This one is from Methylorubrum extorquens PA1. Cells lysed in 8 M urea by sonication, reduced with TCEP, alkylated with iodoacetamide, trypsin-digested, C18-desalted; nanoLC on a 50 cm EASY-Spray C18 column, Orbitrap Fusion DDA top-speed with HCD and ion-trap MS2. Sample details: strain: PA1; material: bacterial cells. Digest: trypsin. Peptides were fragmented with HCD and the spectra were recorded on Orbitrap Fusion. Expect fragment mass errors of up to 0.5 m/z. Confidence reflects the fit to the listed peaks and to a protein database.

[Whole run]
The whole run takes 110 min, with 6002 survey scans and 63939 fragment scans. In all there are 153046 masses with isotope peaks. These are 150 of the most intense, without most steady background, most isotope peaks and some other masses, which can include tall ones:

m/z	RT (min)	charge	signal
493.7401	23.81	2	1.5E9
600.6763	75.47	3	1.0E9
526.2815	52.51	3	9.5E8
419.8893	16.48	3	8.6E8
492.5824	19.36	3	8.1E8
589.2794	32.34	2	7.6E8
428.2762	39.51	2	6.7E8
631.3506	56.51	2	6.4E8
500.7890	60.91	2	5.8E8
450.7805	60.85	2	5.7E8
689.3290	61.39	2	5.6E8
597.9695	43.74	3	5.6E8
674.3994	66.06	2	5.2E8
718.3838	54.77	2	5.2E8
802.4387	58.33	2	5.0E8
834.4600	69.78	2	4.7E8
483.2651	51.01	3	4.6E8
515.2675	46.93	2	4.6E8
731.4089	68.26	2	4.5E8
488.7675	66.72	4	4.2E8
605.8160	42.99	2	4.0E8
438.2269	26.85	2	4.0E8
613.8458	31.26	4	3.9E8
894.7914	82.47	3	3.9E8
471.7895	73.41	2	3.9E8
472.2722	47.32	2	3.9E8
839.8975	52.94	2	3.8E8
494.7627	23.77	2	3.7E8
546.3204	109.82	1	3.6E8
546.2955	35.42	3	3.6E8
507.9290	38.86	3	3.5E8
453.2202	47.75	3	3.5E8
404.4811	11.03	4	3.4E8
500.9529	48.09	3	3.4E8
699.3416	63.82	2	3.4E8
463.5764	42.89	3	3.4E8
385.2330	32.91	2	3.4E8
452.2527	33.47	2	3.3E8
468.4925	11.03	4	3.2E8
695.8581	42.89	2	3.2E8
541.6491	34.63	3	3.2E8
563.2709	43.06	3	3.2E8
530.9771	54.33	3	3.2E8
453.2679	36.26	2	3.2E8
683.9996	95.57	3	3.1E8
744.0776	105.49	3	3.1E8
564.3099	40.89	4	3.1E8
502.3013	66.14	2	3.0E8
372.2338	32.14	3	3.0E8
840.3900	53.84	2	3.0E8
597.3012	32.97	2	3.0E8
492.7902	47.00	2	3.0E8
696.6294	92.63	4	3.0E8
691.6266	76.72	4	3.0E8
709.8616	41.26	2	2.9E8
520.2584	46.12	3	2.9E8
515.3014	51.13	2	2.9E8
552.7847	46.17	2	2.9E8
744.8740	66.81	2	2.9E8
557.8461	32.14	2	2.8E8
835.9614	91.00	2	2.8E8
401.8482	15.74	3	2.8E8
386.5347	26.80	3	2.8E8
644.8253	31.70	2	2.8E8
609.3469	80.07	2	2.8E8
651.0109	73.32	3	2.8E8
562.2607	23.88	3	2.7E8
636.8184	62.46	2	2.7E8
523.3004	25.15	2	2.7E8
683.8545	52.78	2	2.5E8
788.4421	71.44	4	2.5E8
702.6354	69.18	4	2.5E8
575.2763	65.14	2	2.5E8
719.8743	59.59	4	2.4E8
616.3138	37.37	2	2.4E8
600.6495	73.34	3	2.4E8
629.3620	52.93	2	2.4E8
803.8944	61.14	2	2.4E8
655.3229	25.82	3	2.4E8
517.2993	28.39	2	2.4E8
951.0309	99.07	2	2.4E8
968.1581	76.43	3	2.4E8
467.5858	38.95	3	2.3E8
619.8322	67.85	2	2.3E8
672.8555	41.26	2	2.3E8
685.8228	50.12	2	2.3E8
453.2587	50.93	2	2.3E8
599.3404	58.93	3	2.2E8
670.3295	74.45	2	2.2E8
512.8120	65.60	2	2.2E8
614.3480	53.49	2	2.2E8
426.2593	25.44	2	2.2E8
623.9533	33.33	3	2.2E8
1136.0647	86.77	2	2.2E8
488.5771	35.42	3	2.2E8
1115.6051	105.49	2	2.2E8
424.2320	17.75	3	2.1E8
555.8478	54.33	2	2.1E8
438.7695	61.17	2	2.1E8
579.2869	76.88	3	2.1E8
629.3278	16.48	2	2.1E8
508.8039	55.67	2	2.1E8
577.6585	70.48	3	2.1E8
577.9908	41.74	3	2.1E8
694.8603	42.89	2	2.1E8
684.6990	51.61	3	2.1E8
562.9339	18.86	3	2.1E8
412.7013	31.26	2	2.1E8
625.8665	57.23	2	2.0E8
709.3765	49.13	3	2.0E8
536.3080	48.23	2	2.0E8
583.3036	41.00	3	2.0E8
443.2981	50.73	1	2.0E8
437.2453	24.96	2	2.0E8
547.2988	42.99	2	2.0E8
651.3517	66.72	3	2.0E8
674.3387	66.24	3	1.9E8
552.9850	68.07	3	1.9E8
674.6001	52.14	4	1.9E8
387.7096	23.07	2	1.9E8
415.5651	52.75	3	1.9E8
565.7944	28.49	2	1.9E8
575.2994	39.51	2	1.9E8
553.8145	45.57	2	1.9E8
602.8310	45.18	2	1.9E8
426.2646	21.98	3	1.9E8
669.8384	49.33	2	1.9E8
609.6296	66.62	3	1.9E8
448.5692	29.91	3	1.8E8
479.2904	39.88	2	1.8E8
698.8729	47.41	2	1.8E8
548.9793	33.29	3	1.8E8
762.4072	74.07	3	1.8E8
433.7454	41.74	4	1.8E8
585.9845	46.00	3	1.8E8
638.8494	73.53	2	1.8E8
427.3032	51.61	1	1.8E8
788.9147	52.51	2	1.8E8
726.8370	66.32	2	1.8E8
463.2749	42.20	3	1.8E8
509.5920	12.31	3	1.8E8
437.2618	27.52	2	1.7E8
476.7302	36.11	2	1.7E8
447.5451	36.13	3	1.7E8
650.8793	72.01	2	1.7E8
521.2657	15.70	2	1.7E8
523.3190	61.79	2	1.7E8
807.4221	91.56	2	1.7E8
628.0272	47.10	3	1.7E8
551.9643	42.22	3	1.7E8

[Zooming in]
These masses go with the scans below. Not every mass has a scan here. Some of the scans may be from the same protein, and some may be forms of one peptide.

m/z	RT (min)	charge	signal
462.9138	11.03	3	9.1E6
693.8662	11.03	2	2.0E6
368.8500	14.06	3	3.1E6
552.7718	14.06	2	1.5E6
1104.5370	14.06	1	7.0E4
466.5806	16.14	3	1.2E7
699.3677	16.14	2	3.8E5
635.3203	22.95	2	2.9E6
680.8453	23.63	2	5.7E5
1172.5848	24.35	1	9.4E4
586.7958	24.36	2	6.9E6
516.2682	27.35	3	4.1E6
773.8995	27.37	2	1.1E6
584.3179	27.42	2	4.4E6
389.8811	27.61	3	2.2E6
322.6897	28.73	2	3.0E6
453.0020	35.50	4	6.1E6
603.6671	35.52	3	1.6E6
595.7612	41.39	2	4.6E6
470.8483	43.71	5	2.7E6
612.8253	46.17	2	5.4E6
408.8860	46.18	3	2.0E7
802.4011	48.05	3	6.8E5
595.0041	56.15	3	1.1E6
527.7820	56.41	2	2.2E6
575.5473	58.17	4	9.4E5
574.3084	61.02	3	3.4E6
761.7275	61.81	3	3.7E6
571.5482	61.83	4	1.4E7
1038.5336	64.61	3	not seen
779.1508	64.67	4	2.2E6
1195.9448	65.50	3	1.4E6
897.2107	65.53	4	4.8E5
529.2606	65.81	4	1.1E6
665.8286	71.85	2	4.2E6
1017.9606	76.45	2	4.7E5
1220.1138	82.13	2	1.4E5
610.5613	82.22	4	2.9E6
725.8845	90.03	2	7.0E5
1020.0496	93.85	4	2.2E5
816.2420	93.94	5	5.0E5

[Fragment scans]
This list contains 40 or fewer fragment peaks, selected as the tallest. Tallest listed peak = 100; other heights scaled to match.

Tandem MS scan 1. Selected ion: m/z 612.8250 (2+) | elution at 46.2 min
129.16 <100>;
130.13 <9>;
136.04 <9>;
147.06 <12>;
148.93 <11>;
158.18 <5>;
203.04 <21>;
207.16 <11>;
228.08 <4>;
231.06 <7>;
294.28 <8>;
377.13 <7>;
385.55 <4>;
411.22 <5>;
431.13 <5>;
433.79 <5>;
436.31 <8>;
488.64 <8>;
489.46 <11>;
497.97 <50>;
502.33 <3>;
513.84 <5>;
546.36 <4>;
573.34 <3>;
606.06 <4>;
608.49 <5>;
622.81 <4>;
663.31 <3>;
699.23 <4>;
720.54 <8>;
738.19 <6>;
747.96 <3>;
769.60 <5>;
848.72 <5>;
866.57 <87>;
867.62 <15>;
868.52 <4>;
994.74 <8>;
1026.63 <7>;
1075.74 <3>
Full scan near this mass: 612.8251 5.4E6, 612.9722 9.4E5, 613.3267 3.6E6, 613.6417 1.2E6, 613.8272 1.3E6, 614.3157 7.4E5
Annotated peaks: 147.06 = y1 +K, 294.28 = y2 +F, 436.31 = y4 +AA, 769.60 = y7 +FAD, 385.55 = y7²⁺, 866.57 = y8 +P, 433.79 = y8²⁺, 994.74 = y9 +K, 497.97 = y9²⁺, 231.06 = b2 +MV, 129.16 = y1-H2O, 1075.74 = y10-H2O, 203.04 = a2, 867.62 = y8 M+1
Peptide call: MVKPFADAAFK 99%

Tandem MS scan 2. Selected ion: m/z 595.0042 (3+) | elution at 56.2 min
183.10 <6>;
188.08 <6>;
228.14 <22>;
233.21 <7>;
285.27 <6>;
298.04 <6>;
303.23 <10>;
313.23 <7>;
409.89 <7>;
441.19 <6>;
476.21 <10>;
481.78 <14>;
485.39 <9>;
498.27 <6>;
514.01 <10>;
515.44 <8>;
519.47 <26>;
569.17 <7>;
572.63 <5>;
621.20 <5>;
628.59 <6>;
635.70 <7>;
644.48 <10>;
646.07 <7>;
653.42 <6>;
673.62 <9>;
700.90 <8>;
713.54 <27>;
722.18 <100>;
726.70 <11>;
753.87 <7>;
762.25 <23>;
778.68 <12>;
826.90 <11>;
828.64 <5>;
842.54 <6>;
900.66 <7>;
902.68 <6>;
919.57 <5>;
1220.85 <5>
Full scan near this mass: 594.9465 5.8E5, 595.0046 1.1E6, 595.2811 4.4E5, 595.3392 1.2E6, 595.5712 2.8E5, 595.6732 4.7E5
Annotated peaks: nothing assigned
Peptide call: unassigned

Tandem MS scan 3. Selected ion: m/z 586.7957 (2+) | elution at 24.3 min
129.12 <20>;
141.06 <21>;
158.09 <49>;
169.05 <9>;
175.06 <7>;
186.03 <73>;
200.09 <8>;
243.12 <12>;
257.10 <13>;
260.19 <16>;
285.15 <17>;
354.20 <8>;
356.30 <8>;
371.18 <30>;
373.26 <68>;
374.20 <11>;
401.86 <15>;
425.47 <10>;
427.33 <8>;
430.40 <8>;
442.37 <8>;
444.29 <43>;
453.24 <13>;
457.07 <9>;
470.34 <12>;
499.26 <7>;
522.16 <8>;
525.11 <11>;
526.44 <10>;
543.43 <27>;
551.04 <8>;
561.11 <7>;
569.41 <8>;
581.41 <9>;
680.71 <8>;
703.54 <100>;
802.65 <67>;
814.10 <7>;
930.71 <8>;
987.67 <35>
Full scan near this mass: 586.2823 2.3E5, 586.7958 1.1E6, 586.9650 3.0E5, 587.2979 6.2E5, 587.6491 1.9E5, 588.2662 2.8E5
Annotated peaks: 175.06 = y1 +R, 373.26 = y3 +PT, 444.29 = y4 +A, 543.43 = y5 +V, 703.54 = y6 +C[Carbamidomethyl], 802.65 = y7 +V, 401.86 = y7²⁺, 930.71 = y8 +Q, 987.67 = y9 +G, 186.03 = b2 +NA, 243.12 = b3 +G, 371.18 = b4 +Q, 470.34 = b5 +V, 356.30 = y3-NH3, 427.33 = y4-NH3, 526.44 = y5-NH3, 169.05 = b2-NH3, 354.20 = b4-NH3, 453.24 = b5-NH3, 158.09 = a2, 442.37 = a5, 374.20 = y3 M+1
Peptide call: NAGQVC[Carbamidomethyl]VAPTR 99%

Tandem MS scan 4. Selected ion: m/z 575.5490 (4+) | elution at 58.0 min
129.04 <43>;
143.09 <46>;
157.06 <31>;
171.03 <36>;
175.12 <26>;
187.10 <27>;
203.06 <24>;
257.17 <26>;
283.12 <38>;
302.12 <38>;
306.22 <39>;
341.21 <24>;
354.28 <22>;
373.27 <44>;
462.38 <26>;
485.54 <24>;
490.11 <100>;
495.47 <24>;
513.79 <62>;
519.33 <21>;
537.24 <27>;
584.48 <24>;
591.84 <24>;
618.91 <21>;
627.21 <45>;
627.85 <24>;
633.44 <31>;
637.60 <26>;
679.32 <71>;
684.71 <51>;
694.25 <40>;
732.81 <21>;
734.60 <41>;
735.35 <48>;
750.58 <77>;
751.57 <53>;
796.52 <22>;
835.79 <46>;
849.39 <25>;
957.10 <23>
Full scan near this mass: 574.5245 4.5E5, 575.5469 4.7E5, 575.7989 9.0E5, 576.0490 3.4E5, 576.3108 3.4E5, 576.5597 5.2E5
Annotated peaks: 175.12 = y1 +R, 734.60 = y12²⁺, 490.11 = y12³⁺, 835.79 = y14²⁺ +SD, 633.44 = y16³⁺ +QV, 957.10 = b17²⁺, 157.06 = y1-H2O
Peptide call: M[Oxidation]TPGQVSDPVKTQFGWHVLR 65%; alternatively something else 35%

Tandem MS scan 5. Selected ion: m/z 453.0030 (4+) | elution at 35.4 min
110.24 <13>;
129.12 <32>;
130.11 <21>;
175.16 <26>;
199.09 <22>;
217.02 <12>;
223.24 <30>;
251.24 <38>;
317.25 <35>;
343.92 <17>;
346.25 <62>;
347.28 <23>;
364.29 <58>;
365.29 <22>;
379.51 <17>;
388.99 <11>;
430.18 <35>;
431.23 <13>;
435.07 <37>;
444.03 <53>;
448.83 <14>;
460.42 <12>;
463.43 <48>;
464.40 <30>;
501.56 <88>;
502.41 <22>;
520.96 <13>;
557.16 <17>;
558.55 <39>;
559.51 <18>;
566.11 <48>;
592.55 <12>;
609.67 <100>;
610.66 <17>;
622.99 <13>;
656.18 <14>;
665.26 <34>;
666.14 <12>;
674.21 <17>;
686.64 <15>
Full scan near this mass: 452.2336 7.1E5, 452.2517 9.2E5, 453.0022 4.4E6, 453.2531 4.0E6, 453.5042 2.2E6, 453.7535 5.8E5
Annotated peaks: 175.16 = y1 +R, 317.25 = y3 +AA, 430.18 = y4 +I, 558.55 = y5 +K, 686.64 = y6 +K, 343.92 = y6²⁺, 379.51 = y7²⁺ +A, 444.03 = y8²⁺ +E, 501.56 = y9²⁺ +D, 566.11 = y10²⁺ +E, 609.67 = y11²⁺ +S, 674.21 = y12²⁺ +E, 251.24 = b2 +HI, 364.29 = b3 +L, 463.43 = b4 +V, 346.25 = b3-H2O, 223.24 = a2, 448.83 = prec-H2O⁴⁺, 431.23 = y4 M+1, 559.51 = y5 M+1
Peptide call: HILVESEDEAKKIAAR 99%

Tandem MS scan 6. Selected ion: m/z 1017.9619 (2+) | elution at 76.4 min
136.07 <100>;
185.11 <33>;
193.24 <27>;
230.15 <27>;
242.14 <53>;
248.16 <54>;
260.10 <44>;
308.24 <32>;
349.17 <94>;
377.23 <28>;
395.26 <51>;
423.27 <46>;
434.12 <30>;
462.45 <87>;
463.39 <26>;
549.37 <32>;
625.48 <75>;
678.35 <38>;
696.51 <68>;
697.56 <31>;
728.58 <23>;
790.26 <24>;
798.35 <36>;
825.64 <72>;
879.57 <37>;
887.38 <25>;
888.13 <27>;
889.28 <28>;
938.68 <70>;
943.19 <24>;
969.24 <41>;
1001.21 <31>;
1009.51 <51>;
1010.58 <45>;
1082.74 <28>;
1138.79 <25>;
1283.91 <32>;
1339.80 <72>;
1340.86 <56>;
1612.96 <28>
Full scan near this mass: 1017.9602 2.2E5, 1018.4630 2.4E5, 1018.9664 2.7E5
Annotated peaks: 248.16 = y2 +TK, 349.17 = y3 +T, 462.45 = y4 +L, 625.48 = y5 +Y, 825.64 = y7 +EA, 938.68 = y8 +I, 1138.79 = y10 +EA, 1339.80 = y13 +GGS, 1612.96 = y16 +GSE, 260.10 = b3 +DSG, 423.27 = b4 +Y, 230.15 = y2-H2O, 185.11 = b2-H2O, 242.14 = b3-H2O, 549.37 = b6-H2O, 678.35 = b7-H2O, 395.26 = a4, 696.51 = y6 or b7, 136.07 = Imm-Y, 463.39 = y4 M+1, 1340.86 = y13 M+1
Peptide call: DSGYGSEGGSEAIEAYLTTK 99%

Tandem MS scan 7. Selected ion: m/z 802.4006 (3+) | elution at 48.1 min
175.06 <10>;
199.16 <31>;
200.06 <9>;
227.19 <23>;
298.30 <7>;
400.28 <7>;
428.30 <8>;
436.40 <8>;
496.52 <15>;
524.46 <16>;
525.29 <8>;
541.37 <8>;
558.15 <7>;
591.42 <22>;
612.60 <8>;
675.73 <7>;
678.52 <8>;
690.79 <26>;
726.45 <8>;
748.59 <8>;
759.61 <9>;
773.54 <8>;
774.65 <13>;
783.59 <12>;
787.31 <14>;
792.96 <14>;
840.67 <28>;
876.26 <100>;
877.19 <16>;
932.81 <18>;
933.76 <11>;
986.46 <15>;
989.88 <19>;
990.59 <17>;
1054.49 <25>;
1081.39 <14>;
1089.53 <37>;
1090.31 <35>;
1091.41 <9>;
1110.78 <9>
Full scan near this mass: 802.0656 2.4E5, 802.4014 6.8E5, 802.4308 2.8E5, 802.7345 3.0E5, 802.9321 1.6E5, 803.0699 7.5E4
Annotated peaks: 175.06 = y1 +R, 591.42 = y4 +PYR, 690.79 = y13²⁺, 783.59 = y15²⁺ +AD, 840.67 = y16²⁺ +N, 876.26 = y17²⁺ +A, 932.81 = y18²⁺ +I, 989.88 = y19²⁺ +N, 1054.49 = y20²⁺ +E, 1089.53 = y21²⁺ +A, 227.19 = b2 +II, 298.30 = b3 +A, 541.37 = b5 +EN, 792.96 = b16²⁺, 199.16 = a2
Peptide call: IIAENIANADSTAQTAGGDPYRR at M+1 85%; alternatively IIAENIANADSTAQ[Deamidated]TAGGDPYRR 10%
Either deamidation, or the instrument picked a heavier isotope.

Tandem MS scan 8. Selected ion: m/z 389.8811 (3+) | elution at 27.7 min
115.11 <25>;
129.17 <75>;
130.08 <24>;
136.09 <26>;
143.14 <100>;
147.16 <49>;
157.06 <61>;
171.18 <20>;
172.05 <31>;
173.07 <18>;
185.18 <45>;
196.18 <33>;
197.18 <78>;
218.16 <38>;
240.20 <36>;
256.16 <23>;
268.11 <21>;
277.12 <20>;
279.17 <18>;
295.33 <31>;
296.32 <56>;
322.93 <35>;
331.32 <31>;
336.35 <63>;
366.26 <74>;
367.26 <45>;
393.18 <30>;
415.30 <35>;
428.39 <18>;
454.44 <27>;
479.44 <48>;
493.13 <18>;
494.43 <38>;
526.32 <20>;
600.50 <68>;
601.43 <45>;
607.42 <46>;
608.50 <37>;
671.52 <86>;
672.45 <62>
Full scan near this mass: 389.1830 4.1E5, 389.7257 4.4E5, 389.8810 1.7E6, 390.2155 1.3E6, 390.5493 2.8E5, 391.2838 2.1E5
Annotated peaks: 147.16 = y1 +K, 415.30 = y3 +HM, 600.50 = y5 +GQ, 671.52 = y6 +A, 336.35 = y6²⁺, 393.18 = y7²⁺ +L, 428.39 = y8²⁺ +A, 129.17 = y1-H2O, 526.32 = y4-NH3
Peptide call: QLAALAGQHMK 99%

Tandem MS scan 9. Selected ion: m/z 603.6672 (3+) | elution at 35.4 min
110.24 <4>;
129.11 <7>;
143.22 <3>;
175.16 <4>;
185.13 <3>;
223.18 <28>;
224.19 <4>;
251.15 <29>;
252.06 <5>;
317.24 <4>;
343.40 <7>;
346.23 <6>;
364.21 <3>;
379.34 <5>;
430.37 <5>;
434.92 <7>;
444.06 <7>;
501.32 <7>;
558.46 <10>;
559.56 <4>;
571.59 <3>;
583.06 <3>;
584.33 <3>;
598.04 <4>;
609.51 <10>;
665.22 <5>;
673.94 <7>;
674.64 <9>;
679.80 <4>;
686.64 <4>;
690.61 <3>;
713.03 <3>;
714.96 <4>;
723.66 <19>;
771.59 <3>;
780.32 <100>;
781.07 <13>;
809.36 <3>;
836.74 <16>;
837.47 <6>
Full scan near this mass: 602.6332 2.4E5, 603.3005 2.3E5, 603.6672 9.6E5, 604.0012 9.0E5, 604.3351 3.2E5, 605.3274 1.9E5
Same neutral mass as scan 5, at another charge and at about the same time. The peaks in common include that scan's y3, y4, y5, y6, y7²⁺, y9²⁺, y11²⁺ and y12²⁺.
Annotated peaks: 175.16 = y1 +R, 317.24 = y3 +AA, 430.37 = y4 +I, 558.46 = y5 +K, 686.64 = y6 +K, 379.34 = y7²⁺ +A, 501.32 = y9²⁺ +DE, 609.51 = y11²⁺ +SE, 673.94 = y12²⁺ +E, 723.66 = y13²⁺ +V, 780.32 = y14²⁺ +L, 836.74 = y15²⁺ +I, 251.15 = b2 +HI, 364.21 = b3 +L, 690.61 = b12²⁺, 223.18 = a2, 559.56 = y5 M+1
Peptide call: HILVESEDEAKKIAAR 99%

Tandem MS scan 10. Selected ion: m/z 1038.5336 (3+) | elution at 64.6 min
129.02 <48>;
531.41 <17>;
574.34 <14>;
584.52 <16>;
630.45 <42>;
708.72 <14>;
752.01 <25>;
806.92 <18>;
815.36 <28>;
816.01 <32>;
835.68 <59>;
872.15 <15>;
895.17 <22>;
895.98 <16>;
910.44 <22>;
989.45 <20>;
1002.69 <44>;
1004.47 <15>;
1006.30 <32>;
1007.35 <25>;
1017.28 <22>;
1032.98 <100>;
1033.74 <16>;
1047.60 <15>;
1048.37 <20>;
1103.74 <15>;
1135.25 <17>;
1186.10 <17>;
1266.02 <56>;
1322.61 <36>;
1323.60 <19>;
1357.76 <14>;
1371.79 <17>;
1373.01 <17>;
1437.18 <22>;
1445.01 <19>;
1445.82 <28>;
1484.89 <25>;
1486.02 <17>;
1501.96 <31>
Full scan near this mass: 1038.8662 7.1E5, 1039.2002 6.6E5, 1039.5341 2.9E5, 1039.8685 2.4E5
Annotated peaks: 1002.69 = y9, 1103.74 = y10 +T, 1445.01 = y13 +PED, 1501.96 = y14 +G, 815.36 = y15²⁺ +K, 872.15 = y16²⁺ +L, 1135.25 = y21²⁺, 1266.02 = y23²⁺ +C[Carbamidomethyl]T, 1322.61 = y24²⁺ +L, 1357.76 = y25²⁺ +A, 1437.18 = y27²⁺ +SA, 584.52 = b6, 1371.79 = b13, 835.68 = b16²⁺ +LKG, 1006.30 = b19²⁺ +PED, 1032.98 = prec-H2O³⁺
Peptide call: KLSAALC[Carbamidomethyl]TGC[Carbamidomethyl]PVILKGPEDTPASC[Carbamidomethyl]AELVR 90%

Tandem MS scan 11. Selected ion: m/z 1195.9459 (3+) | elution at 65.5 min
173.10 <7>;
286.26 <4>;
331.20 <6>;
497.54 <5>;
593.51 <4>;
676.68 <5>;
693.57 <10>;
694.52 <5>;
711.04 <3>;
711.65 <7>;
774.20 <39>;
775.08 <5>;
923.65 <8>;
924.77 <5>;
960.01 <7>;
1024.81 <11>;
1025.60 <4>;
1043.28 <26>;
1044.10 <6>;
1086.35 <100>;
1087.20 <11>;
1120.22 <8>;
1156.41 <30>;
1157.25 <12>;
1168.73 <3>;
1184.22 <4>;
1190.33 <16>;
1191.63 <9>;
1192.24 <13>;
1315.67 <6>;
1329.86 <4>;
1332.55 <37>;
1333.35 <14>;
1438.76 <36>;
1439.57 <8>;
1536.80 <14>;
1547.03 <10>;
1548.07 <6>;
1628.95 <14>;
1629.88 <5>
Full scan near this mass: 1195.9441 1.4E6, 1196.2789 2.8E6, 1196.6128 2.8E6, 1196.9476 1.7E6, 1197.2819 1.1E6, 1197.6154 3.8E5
Annotated peaks: 1547.03 = y15, 774.20 = y15²⁺, 1043.28 = y21²⁺, 1156.41 = y23²⁺ +PE, 1191.63 = y24²⁺ +A, 1332.55 = y27²⁺ +PAL, 1024.81 = y31³⁺, 1086.35 = y33³⁺ +PS, 173.10 = b2 +AT, 331.20 = b4 +GT, 711.65 = b8, 923.65 = b10 +PD, 693.57 = b8-H2O, 694.52 = b8-H2O M+1, 924.77 = b10 M+1, 1548.07 = y15 M+1
Peptide call: ATGTPSPVPDPALAPEPGTPADPTASPPTRRPPGEIA 90%

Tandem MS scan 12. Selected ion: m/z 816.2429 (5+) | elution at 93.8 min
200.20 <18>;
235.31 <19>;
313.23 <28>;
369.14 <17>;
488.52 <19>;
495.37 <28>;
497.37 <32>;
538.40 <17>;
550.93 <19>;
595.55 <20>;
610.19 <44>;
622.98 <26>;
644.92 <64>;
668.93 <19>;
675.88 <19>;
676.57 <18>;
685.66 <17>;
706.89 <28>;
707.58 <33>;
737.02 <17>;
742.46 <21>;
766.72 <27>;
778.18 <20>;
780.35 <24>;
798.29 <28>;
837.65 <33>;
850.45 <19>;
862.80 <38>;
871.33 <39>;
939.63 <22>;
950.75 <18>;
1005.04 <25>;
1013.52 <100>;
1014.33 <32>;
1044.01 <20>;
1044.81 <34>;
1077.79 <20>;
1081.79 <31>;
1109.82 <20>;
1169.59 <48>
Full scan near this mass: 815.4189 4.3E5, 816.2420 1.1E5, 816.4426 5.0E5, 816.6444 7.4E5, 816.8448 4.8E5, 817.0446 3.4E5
Annotated peaks: 488.52 = y4, 766.72 = y6 +YD, 837.65 = y7 +A, 950.75 = y8 +L, 1013.52 = y19²⁺, 675.88 = y19³⁺, 1169.59 = y22²⁺ +PSQ, 622.98 = b11²⁺, 706.89 = b13²⁺ +PA, 742.46 = b14²⁺ +A, 871.33 = b16²⁺ +EQ
Peptide call: NKDKPTNVLSFPAAEQPSQPGLARPLGDVVLAYDTLVR 90%

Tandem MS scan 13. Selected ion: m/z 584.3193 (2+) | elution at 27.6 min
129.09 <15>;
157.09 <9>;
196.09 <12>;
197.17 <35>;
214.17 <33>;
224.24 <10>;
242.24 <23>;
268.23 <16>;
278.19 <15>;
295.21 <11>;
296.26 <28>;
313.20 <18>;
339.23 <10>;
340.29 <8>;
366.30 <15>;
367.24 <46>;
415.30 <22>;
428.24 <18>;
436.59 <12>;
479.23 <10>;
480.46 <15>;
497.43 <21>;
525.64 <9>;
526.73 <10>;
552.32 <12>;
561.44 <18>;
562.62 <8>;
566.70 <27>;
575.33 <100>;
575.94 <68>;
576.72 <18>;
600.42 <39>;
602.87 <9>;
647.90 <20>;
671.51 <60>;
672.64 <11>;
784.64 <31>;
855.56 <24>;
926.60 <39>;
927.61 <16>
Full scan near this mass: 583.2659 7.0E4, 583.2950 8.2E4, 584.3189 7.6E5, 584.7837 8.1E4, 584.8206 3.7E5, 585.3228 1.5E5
The same neutral mass as scan 8, at another charge and at about the same time. Shared peaks include scan 8's y3, y5, y6 and y8²⁺.
Annotated peaks: 278.19 = y2 +MK, 415.30 = y3 +H, 600.42 = y5 +GQ, 671.51 = y6 +A, 784.64 = y7 +L, 855.56 = y8 +A, 428.24 = y8²⁺, 926.60 = y9 +A, 242.24 = b2 +QL, 313.20 = b3 +A, 497.43 = b5 +AL, 224.24 = b2-H2O, 295.21 = b3-H2O, 296.26 = b3-NH3, 366.30 = b4-H2O, 367.24 = b4-NH3, 480.46 = b5-NH3, 214.17 = a2, 575.33 = prec-H2O²⁺, 672.64 = y6 M+1, 927.61 = y9 M+1
Peptide call: QLAALAGQHMK 99%

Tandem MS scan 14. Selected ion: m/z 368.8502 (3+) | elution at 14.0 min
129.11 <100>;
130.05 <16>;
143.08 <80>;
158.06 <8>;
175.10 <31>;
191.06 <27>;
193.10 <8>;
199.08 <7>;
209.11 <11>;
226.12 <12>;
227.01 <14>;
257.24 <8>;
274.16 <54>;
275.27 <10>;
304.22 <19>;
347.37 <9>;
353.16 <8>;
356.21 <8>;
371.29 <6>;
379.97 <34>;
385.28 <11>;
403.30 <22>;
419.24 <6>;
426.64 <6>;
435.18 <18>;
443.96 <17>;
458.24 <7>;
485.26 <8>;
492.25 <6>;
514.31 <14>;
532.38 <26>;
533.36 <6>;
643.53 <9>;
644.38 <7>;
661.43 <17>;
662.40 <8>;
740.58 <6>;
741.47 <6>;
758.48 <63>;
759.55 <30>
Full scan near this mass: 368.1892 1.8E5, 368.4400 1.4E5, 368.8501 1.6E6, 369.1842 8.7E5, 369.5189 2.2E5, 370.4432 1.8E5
Annotated peaks: 175.10 = y1 +R, 274.16 = y2 +V, 403.30 = y3 +E, 532.38 = y4 +E, 661.43 = y5 +E, 758.48 = y6 +P, 379.97 = y6²⁺, 443.96 = y7²⁺ +K, 347.37 = b3 +SMK, 257.24 = y2-NH3, 385.28 = y3-H2O, 741.47 = y6-NH3, 191.06 = a2, 533.36 = y4 M+1, 662.40 = y5 M+1, 759.55 = y6 M+1
Peptide call: SMKPEEEVR 99%

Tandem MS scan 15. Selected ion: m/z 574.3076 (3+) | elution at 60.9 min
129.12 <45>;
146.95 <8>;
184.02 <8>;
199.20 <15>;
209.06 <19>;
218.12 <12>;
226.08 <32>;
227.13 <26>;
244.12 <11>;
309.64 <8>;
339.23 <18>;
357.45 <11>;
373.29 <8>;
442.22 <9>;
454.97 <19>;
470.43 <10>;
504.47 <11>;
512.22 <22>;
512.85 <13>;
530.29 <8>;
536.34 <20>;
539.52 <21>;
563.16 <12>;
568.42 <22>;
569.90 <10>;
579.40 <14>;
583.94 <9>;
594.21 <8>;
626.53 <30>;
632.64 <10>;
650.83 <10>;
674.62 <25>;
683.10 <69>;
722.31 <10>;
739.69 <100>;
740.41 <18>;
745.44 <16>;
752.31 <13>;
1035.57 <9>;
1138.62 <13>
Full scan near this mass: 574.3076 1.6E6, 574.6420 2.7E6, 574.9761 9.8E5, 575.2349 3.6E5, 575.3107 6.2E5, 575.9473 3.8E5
Annotated peaks: 146.95 = y1 +K, 218.12 = y2 +A, 745.44 = y6, 373.29 = y6²⁺, 454.97 = y7²⁺ +Y, 512.22 = y8²⁺ +D, 1138.62 = y9 +D, 569.90 = y9²⁺, 626.53 = y10²⁺ +L, 683.10 = y11²⁺ +L, 739.69 = y12²⁺ +L, 244.12 = b2 +DK, 357.45 = b3 +L, 470.43 = b4 +L, 752.31 = b12²⁺, 129.12 = y1-H2O, 226.08 = b2-H2O, 339.23 = b3-H2O, 442.22 = a4, 536.34 = b9-H2O²⁺ or y13³⁺, 568.42 = prec-H2O³⁺
Peptide call: DKLLLDDYLEREAK 99%

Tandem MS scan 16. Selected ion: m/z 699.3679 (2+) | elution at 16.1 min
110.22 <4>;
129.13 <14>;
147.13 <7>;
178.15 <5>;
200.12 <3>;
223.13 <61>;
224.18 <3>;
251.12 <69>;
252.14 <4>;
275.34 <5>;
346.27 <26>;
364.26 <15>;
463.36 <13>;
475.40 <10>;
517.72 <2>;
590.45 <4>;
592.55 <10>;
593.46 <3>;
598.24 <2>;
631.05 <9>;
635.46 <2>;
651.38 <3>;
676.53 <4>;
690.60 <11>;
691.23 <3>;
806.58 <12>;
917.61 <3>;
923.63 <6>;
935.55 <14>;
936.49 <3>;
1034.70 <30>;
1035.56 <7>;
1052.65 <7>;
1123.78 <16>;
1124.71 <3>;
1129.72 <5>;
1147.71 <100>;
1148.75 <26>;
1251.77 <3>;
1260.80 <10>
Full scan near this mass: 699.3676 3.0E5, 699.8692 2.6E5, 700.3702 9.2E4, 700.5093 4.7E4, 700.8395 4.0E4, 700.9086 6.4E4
Relative to scan 9, the neutral mass is about 411.26 Da lighter. Shared peaks include scan 9's b2 and b3. Shifted by that mass, divided by the ion's charge: scan 9's y5 to 147.13 (y1 here), y6 to 275.34 (y2 here), y15²⁺ to 631.05 (y11²⁺ here).
Annotated peaks: 147.13 = y1 +K, 275.34 = y2 +K, 475.40 = y4 +EA, 590.45 = y5 +D, 806.58 = y7 +SE, 935.55 = y8 +E, 1034.70 = y9 +V, 1147.71 = y10 +L, 1260.80 = y11 +I, 631.05 = y11²⁺, 251.12 = b2 +HI, 364.26 = b3 +L, 463.36 = b4 +V, 592.55 = b5 +E, 923.63 = b8 +SED, 1052.65 = b9 +E, 1123.78 = b10 +A, 1251.77 = b11 +K, 129.13 = y1-H2O, 917.61 = y8-H2O, 1129.72 = y10-H2O, 223.13 = a2, 346.27 = y3 or b3-H2O, 690.60 = prec-H2O²⁺, 593.46 = b5 M+1, 936.49 = y8 M+1, 1035.56 = y9 M+1, 1124.71 = b10 M+1, 1148.75 = y10 M+1
Peptide call: HILVESEDEAKK 99%

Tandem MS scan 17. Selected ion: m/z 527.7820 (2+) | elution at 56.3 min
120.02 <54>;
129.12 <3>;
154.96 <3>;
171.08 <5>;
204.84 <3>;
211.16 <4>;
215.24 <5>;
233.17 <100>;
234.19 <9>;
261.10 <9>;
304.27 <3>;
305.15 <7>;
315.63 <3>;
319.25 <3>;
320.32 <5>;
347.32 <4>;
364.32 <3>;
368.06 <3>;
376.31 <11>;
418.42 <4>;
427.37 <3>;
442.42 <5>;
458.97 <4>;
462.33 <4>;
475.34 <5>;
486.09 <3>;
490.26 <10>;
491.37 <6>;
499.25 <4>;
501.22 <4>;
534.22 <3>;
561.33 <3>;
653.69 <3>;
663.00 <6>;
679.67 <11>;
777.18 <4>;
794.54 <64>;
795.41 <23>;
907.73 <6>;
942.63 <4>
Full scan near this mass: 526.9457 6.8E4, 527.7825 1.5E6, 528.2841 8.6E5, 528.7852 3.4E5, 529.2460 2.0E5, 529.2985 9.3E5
Annotated peaks: 305.15 = y3 +ASK, 475.34 = y5 +VA, 794.54 = y8 +DGF, 907.73 = y9 +I, 261.10 = b2 +FI, 129.12 = y1-H2O, 233.17 = a2, 376.31 = b3 or y4, 679.67 = y7 or b6, 795.41 = y8 M+1
Peptide call: FIDGFVAASK 99%

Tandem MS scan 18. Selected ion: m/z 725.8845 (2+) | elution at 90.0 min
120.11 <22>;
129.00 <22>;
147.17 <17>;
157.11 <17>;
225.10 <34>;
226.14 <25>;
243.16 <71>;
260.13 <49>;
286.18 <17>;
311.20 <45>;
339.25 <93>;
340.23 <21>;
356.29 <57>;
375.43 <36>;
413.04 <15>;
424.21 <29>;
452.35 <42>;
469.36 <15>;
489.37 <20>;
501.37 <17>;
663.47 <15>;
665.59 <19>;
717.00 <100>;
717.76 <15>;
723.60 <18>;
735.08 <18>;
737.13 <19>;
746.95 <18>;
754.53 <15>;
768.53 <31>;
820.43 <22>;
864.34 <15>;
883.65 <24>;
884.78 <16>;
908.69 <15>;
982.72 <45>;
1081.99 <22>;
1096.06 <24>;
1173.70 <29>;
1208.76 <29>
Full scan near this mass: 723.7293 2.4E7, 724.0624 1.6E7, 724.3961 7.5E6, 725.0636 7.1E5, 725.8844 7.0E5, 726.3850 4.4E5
Annotated peaks: 147.17 = y1 +K, 260.13 = y2 +L, 375.43 = y3 +D, 768.53 = y6 +YMV, 883.65 = y7 +D, 982.72 = y8 +V, 1208.76 = y10 +LL, 243.16 = b2 +QN, 356.29 = b3 +L, 469.36 = b4 +L, 225.10 = b2-H2O, 339.25 = b3-NH3, 452.35 = b4-NH3, 665.59 = b6-H2O, 1173.70 = b10-H2O, 717.00 = prec-H2O²⁺, 884.78 = y7 M+1
Peptide call: QNLLVDYMVDLK 99%

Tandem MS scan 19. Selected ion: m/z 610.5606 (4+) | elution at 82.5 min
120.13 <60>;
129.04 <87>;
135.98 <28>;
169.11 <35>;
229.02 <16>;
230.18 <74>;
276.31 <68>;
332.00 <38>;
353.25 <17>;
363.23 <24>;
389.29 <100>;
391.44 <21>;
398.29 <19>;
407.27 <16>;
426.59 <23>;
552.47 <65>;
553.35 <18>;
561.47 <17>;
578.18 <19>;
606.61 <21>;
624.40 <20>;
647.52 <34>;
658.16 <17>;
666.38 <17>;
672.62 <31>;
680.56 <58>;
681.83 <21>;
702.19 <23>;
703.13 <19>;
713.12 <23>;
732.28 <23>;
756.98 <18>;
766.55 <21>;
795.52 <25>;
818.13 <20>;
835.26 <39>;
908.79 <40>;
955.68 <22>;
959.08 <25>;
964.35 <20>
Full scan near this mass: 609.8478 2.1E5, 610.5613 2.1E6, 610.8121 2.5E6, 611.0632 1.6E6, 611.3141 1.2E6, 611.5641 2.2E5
Annotated peaks: 276.31 = y2 +TR, 389.29 = y3 +L, 552.47 = y4 +Y, 680.56 = y5 +Q, 795.52 = y6 +D, 647.52 = y10²⁺, 713.12 = y11²⁺ +M, 835.26 = y13²⁺ +DE, 959.08 = y15²⁺ +TF, 230.18 = b2 +TK, 624.40 = b6, 766.55 = b13²⁺, 398.29 = y6²⁺ or a4, 908.79 = y14²⁺ or y7, 120.13 = Imm-F, 135.98 = Imm-Y, 553.35 = y4 M+1
Peptide call: TKPVPTFDEMKEQIDQYLTR 99%

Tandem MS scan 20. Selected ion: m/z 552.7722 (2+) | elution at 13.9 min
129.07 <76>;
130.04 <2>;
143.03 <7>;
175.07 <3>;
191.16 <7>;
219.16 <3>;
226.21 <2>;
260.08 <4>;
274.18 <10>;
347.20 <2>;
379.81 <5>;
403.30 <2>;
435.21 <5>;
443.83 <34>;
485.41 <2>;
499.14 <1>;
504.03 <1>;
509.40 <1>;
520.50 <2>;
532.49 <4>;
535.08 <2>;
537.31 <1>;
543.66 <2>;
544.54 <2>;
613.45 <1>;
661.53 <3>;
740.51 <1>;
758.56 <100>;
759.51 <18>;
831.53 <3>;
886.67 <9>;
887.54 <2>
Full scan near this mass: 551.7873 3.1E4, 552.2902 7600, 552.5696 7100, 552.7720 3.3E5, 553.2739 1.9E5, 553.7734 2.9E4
The same neutral mass as scan 14, in a different charge state and at about the same time. The peaks in common include that scan's y1, y2, y3, y4, y5, y6, y6²⁺ and y7²⁺.
Annotated peaks: 175.07 = y1 +R, 274.18 = y2 +V, 403.30 = y3 +E, 532.49 = y4 +E, 661.53 = y5 +E, 758.56 = y6 +P, 379.81 = y6²⁺, 886.67 = y7 +K, 443.83 = y7²⁺, 219.16 = b2 +SM, 347.20 = b3 +K, 831.53 = b7, 191.16 = a2, 759.51 = y6 M+1, 887.54 = y7 M+1
Peptide call: SMKPEEEVR 99%

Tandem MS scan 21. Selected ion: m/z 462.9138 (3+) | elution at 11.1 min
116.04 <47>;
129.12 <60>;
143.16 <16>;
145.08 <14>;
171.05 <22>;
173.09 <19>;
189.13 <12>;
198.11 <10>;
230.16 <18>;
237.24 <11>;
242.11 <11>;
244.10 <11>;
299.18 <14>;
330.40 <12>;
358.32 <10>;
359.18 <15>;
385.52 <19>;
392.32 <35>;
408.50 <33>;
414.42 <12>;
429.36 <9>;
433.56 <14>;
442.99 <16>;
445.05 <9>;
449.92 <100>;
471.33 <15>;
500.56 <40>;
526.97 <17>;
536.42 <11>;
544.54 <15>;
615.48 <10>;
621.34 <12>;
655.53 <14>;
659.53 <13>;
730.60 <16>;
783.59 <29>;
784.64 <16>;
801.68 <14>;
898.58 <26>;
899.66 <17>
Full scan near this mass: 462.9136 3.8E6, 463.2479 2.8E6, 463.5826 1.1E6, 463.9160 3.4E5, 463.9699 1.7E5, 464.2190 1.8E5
Annotated peaks: 116.04 = y1 +P, 244.10 = y2 +K, 237.24 = y4²⁺ +TK, 659.53 = y6 +GE, 330.40 = y6²⁺, 730.60 = y7 +A, 801.68 = y8 +A, 898.58 = y9 +P, 449.92 = y9²⁺, 500.56 = y10²⁺ +T, 129.12 = b2 +AG, 392.32 = y8-H2O²⁺, 526.97 = y11-H2O²⁺, 198.11 = b3-H2O, 299.18 = b4-H2O, 471.33 = b6-H2O, 899.66 = y9 M+1
Peptide call: AGSTATPAAGETKKP 99%

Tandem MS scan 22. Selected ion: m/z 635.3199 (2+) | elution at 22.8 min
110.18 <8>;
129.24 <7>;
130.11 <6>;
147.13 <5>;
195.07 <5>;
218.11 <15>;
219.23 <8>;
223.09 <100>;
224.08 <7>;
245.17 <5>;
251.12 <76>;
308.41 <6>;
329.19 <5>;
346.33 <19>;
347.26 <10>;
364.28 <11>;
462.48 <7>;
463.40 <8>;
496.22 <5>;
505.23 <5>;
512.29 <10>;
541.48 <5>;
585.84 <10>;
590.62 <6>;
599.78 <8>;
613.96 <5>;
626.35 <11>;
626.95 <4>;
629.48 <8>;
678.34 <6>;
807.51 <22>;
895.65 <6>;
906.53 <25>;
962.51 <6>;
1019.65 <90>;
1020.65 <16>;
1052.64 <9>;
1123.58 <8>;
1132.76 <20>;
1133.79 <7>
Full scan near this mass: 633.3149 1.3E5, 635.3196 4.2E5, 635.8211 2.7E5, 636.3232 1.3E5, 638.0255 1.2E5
Compared with scan 16, this peptide measures about 128.10 Da lighter. Shared peaks include scan 16's b2, b3, b4, b9, b10 and y1. Shifted by that mass: that scan's y7 to 678.34 (y6 here), y8 to 807.51 (y7 here), y9 to 906.53 (y8 here), y10 to 1019.65 (y9 here), y11 to 1132.76 (y10 here).
Annotated peaks: 147.13 = y1 +K, 218.11 = y2 +A, 678.34 = y6, 807.51 = y7 +E, 906.53 = y8 +V, 1019.65 = y9 +L, 1132.76 = y10 +I, 251.12 = b2 +HI, 364.28 = b3 +L, 463.40 = b4 +V, 1052.64 = b9, 1123.58 = b10 +A, 129.24 = y1-H2O, 329.19 = y3-H2O, 346.33 = b3-H2O, 223.09 = a2, 895.65 = a8, 626.35 = prec-H2O²⁺, 1020.65 = y9 M+1, 1133.79 = y10 M+1
Peptide call: HILVESEDEAK 99%

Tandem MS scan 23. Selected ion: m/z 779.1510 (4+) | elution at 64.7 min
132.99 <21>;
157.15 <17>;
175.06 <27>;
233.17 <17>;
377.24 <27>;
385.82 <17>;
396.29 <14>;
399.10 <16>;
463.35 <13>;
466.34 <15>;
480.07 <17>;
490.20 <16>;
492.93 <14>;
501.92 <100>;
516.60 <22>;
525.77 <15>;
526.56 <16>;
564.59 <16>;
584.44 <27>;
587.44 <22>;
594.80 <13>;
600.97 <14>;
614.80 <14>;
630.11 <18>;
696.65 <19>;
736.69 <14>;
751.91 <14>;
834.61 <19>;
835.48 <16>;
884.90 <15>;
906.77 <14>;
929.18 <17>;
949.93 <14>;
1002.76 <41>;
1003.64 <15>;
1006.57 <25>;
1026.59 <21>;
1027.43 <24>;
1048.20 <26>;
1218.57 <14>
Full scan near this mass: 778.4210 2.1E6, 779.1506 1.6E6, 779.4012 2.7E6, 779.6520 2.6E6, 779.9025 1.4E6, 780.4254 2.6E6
Annotated peaks: 175.06 = y1 +R, 516.60 = y4 +ELV, 587.44 = y5 +A, 834.61 = y7 +SC[Carbamidomethyl], 1002.76 = y9 +PA, 501.92 = y9²⁺, 1218.57 = y11 +DT, 1026.59 = y19²⁺, 584.44 = b6, 630.11 = b12²⁺, 157.15 = y1-H2O, 1003.64 = y9 M+1
Peptide call: KLSAALC[Carbamidomethyl]TGC[Carbamidomethyl]PVILKGPEDTPASC[Carbamidomethyl]AELVR 90%

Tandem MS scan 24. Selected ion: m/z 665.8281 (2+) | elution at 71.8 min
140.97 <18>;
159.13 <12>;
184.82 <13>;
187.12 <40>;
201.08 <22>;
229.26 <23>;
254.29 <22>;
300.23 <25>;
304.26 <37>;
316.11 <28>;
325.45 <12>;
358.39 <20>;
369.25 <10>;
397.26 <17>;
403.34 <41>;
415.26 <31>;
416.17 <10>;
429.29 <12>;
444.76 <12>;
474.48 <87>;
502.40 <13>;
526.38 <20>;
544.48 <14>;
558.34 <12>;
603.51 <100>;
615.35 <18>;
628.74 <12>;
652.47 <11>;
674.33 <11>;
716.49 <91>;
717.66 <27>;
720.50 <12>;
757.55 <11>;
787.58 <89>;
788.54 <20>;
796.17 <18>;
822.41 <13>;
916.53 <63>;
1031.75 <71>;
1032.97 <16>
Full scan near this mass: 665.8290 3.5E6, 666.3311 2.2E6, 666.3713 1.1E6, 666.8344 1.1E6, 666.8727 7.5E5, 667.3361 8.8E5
Annotated peaks: 304.26 = y2 +ER, 403.34 = y3 +V, 474.48 = y4 +A, 603.51 = y5 +E, 716.49 = y6 +L, 787.58 = y7 +A, 916.53 = y8 +E, 1031.75 = y9 +D, 187.12 = b2 +AD, 300.23 = b3 +L, 415.26 = b4 +D, 615.35 = b6 +EA, 397.26 = b4-H2O, 526.38 = b5-H2O, 159.13 = a2, 416.17 = b4 M+1, 717.66 = y6 M+1, 788.54 = y7 M+1
Peptide call: ADLDEALEAVER 99%

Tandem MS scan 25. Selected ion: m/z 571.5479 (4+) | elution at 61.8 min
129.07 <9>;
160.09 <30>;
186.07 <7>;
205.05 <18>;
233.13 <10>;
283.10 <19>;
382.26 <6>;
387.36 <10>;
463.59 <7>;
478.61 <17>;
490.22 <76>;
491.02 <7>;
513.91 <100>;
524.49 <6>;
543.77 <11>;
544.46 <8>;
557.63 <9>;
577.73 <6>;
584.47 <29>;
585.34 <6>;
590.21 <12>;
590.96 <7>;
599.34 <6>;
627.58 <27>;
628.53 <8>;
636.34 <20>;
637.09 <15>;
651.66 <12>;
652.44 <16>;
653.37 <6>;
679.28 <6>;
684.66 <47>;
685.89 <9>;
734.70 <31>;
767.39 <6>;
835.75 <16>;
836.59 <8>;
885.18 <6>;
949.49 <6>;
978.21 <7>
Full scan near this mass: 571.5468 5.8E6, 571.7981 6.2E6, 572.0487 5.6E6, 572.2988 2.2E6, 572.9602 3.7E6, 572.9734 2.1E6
Annotated peaks: 387.36 = y3 +VLR, 524.49 = y4 +H, 767.39 = y6 +GW, 636.34 = y10²⁺, 734.70 = y12²⁺ +PV, 490.22 = y12³⁺, 835.75 = y14²⁺ +SD, 557.63 = y14³⁺, 885.18 = y15²⁺ +V, 652.44 = y17³⁺ +GQ, 684.66 = y18³⁺ +P, 233.13 = b2 +MT, 205.05 = a2
Peptide call: MTPGQVSDPVKTQFGWHVLR 99%

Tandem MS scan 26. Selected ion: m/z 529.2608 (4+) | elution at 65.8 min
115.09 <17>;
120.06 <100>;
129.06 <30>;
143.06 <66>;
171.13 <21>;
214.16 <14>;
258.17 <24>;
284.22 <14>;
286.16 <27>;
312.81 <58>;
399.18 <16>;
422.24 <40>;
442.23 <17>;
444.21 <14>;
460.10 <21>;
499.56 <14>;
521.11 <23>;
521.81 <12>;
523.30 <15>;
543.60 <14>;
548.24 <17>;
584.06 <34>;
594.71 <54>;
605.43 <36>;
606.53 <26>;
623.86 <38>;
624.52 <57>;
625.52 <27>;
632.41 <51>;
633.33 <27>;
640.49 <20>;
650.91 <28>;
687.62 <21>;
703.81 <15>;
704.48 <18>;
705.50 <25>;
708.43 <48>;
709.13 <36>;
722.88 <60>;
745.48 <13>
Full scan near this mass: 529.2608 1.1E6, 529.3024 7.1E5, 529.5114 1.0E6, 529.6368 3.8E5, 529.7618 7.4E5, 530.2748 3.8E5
Annotated peaks: nothing assigned
Peptide call: no reliable match

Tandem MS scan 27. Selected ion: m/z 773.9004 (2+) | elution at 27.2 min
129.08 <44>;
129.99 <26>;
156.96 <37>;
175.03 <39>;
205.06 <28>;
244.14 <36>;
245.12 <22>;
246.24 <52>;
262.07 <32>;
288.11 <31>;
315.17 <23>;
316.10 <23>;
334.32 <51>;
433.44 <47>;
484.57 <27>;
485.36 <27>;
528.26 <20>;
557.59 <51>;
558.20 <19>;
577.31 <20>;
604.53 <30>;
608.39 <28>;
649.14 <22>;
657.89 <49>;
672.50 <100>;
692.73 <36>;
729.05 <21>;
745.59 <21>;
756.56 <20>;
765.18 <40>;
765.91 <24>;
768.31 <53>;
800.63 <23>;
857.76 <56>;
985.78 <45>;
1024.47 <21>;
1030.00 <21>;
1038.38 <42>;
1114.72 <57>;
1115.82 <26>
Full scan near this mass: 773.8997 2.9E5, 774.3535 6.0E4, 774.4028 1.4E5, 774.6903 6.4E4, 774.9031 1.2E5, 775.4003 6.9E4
Annotated peaks: 175.03 = y1 +R, 262.07 = y2 +S, 672.50 = y6, 800.63 = y7 +K, 857.76 = y8 +G, 985.78 = y9 +Q, 1114.72 = y10 +E, 558.20 = y10²⁺, 657.89 = y12²⁺ +TV, 334.32 = b3 +TMT, 433.44 = b4 +V, 484.57 = y9-H2O²⁺, 649.14 = y12-H2O²⁺, 316.10 = b3-H2O, 205.06 = a2, 765.18 = prec-H2O²⁺, 1115.82 = y10 M+1
Peptide call: TMTVEQGKPLAESR 99%

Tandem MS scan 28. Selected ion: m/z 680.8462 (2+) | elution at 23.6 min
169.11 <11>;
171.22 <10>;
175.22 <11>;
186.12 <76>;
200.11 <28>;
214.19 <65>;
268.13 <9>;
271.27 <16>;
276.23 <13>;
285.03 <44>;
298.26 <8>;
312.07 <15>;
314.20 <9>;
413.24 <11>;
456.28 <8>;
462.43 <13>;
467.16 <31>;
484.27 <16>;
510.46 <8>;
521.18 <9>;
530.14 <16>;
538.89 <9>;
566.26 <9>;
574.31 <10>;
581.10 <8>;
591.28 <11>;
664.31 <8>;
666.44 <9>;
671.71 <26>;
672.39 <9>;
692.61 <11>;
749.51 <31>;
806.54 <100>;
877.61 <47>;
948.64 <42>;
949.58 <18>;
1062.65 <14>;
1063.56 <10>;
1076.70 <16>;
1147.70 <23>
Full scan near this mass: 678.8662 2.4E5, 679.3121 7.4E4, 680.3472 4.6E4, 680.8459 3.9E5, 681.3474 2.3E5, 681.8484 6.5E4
Annotated peaks: 175.22 = y1 +R, 276.23 = y2 +T, 462.43 = y4 +SV, 591.28 = y5 +E, 692.61 = y6 +T, 749.51 = y7 +G, 806.54 = y8 +G, 877.61 = y9 +A, 948.64 = y10 +A, 1076.70 = y11 +Q, 538.89 = y11²⁺, 1147.70 = y12 +A, 214.19 = b2 +NV, 413.24 = b4 +AQ, 484.27 = b5 +A, 268.13 = b3-NH3, 186.12 = a2, 456.28 = a5, 574.31 = y12²⁺ or y5-NH3, 949.58 = y10 M+1
Peptide call: NVAQAAGGTESVTR 99%

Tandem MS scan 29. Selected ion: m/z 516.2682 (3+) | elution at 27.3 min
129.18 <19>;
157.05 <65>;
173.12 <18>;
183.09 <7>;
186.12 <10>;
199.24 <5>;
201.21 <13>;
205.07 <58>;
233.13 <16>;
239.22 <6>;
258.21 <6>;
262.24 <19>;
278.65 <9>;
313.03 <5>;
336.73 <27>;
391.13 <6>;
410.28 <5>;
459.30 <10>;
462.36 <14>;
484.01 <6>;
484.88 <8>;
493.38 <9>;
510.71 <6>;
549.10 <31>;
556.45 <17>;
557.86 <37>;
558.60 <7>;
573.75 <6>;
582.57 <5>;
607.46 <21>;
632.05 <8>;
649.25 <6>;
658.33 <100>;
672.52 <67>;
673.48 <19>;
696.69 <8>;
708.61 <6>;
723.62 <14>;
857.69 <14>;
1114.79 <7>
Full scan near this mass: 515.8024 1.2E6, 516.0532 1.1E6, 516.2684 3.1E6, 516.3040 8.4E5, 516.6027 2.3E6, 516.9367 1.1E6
Same neutral mass as scan 27, in a different charge state and at about the same time. The peaks in common include that scan's y2, y6, y8, y10, y10²⁺ and y12²⁺.
Annotated peaks: 262.24 = y2 +SR, 462.36 = y4 +AE, 672.52 = y6 +PL, 857.69 = y8 +GK, 493.38 = y9²⁺ +Q, 1114.79 = y10 +E, 557.86 = y10²⁺, 607.46 = y11²⁺ +V, 658.33 = y12²⁺ +T, 723.62 = y13²⁺ +M, 233.13 = b2 +TM, 549.10 = y10-H2O²⁺, 205.07 = a2, 336.73 = y6²⁺ or b6-H2O²⁺, 510.71 = prec-H2O³⁺, 673.48 = y6 M+1
Peptide call: TMTVEQGKPLAESR 99%

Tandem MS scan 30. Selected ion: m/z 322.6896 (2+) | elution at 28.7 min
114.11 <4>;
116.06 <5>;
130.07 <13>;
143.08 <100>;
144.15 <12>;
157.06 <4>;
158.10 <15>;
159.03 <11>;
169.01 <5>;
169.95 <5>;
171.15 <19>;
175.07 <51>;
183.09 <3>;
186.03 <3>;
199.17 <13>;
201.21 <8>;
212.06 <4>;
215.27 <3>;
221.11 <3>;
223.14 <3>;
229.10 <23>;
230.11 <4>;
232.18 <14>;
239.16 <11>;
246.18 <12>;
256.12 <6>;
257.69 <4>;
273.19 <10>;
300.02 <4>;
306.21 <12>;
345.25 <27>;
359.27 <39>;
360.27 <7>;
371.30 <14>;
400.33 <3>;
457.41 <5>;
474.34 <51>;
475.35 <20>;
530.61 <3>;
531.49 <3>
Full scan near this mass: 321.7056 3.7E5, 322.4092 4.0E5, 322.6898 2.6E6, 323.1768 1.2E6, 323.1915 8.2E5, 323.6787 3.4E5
Annotated peaks: nothing assigned
Peptide call: not identified

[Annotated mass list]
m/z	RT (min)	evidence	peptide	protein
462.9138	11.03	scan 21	AGSTATPAAGETKKP	Parvulin-like PPIase (A0A1S1P6Y4)
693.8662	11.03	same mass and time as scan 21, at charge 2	AGSTATPAAGETKKP	Parvulin-like PPIase (A0A1S1P6Y4)
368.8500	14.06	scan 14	SMKPEEEVR	Parvulin-like PPIase (A0A1S1P6Y4)
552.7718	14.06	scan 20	SMKPEEEVR	Parvulin-like PPIase (A0A1S1P6Y4)
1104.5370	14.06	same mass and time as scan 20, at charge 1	SMKPEEEVR	Parvulin-like PPIase (A0A1S1P6Y4)
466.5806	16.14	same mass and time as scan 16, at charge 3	HILVESEDEAKK	Parvulin-like PPIase (A0A1S1P6Y4)
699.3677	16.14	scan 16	HILVESEDEAKK	Parvulin-like PPIase (A0A1S1P6Y4)
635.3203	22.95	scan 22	HILVESEDEAK	Parvulin-like PPIase (A0A1S1P6Y4)
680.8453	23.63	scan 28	NVAQAAGGTESVTR	MCP four helix bundle domain-containing protein (A0AAX3WGL5)
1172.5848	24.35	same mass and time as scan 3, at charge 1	NAGQVC[Carbamidomethyl]VAPTR	NAD-dependent succinate-semialdehyde dehydrogenase (A0AAX3WCX7)
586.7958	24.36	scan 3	NAGQVC[Carbamidomethyl]VAPTR	NAD-dependent succinate-semialdehyde dehydrogenase (A0AAX3WCX7)
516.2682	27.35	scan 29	TMTVEQGKPLAESR	NAD-dependent succinate-semialdehyde dehydrogenase (A0AAX3WCX7)
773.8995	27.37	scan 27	TMTVEQGKPLAESR	NAD-dependent succinate-semialdehyde dehydrogenase (A0AAX3WCX7)
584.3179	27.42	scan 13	QLAALAGQHMK	NAD-dependent succinate-semialdehyde dehydrogenase (A0AAX3WCX7)
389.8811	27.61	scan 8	QLAALAGQHMK	NAD-dependent succinate-semialdehyde dehydrogenase (A0AAX3WCX7)
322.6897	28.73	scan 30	unknown	-
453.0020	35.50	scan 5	HILVESEDEAKKIAAR	Parvulin-like PPIase (A0A1S1P6Y4)
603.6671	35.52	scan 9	HILVESEDEAKKIAAR	Parvulin-like PPIase (A0A1S1P6Y4)
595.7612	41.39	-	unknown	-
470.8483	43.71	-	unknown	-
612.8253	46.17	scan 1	MVKPFADAAFK	Parvulin-like PPIase (A0A1S1P6Y4)
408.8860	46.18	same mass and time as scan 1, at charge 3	MVKPFADAAFK	Parvulin-like PPIase (A0A1S1P6Y4)
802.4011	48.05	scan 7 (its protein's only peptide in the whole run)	IIAENIANADSTAQTAGGDPYRR at M+1	Flagellar basal-body rod protein FlgC (B7KPT3) (rests on one peptide)
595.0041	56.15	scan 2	unknown	-
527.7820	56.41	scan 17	FIDGFVAASK	NAD-dependent succinate-semialdehyde dehydrogenase (A0AAX3WCX7)
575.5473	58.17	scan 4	M[Oxidation]TPGQVSDPVKTQFGWHVLR (uncertain)	Parvulin-like PPIase (A0A1S1P6Y4), if the peptide is right
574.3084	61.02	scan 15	DKLLLDDYLEREAK	Parvulin-like PPIase (A0A1S1P6Y4)
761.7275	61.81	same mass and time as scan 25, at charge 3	MTPGQVSDPVKTQFGWHVLR	Parvulin-like PPIase (A0A1S1P6Y4)
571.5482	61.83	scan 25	MTPGQVSDPVKTQFGWHVLR	Parvulin-like PPIase (A0A1S1P6Y4)
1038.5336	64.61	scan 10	KLSAALC[Carbamidomethyl]TGC[Carbamidomethyl]PVILKGPEDTPASC[Carbamidomethyl]AELVR	NAD-dependent succinate-semialdehyde dehydrogenase (A0AAX3WCX7)
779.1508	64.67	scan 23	KLSAALC[Carbamidomethyl]TGC[Carbamidomethyl]PVILKGPEDTPASC[Carbamidomethyl]AELVR	NAD-dependent succinate-semialdehyde dehydrogenase (A0AAX3WCX7)
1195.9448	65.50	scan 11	ATGTPSPVPDPALAPEPGTPADPTASPPTRRPPGEIA	General stress protein 17M-like domain-containing protein (A0AAX3WH18)
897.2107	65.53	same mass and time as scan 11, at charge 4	ATGTPSPVPDPALAPEPGTPADPTASPPTRRPPGEIA	General stress protein 17M-like domain-containing protein (A0AAX3WH18)
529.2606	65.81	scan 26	unknown	-
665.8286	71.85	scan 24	ADLDEALEAVER	NAD-dependent succinate-semialdehyde dehydrogenase (A0AAX3WCX7)
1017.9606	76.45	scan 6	DSGYGSEGGSEAIEAYLTTK	NAD-dependent succinate-semialdehyde dehydrogenase (A0AAX3WCX7)
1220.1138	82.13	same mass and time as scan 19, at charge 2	TKPVPTFDEMKEQIDQYLTR	Parvulin-like PPIase (A0A1S1P6Y4)
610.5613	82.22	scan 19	TKPVPTFDEMKEQIDQYLTR	Parvulin-like PPIase (A0A1S1P6Y4)
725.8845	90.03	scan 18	QNLLVDYMVDLK	Parvulin-like PPIase (A0A1S1P6Y4)
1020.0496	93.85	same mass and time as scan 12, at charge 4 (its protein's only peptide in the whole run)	NKDKPTNVLSFPAAEQPSQPGLARPLGDVVLAYDTLVR	ybeY (rests on one peptide)
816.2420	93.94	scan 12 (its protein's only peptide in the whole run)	NKDKPTNVLSFPAAEQPSQPGLARPLGDVVLAYDTLVR	ybeY (rests on one peptide)

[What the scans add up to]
- Scans 1, 5, 9, 14, 15, 16, 18, 19, 20, 21, 22 and 25: 10 peptides of Parvulin-like PPIase (BK022_07990, A0A1S1P6Y4, Methylorubrum extorquens). These scans cover residues 83-94, 120-133, 151-159, 162-177, 212-242, 248-267 and 286-300 of its 300 residues. Scan 4 may belong here too.
- Scans 3, 6, 8, 10, 13, 17, 23, 24, 27 and 29: 7 peptides of NAD-dependent succinate-semialdehyde dehydrogenase (KEC54_23575, A0AAX3WCX7, Methylorubrum extorquens). These scans cover residues 42-53, 87-100, 160-188, 234-244, 278-288, 299-308 and 451-470 of its 477 residues.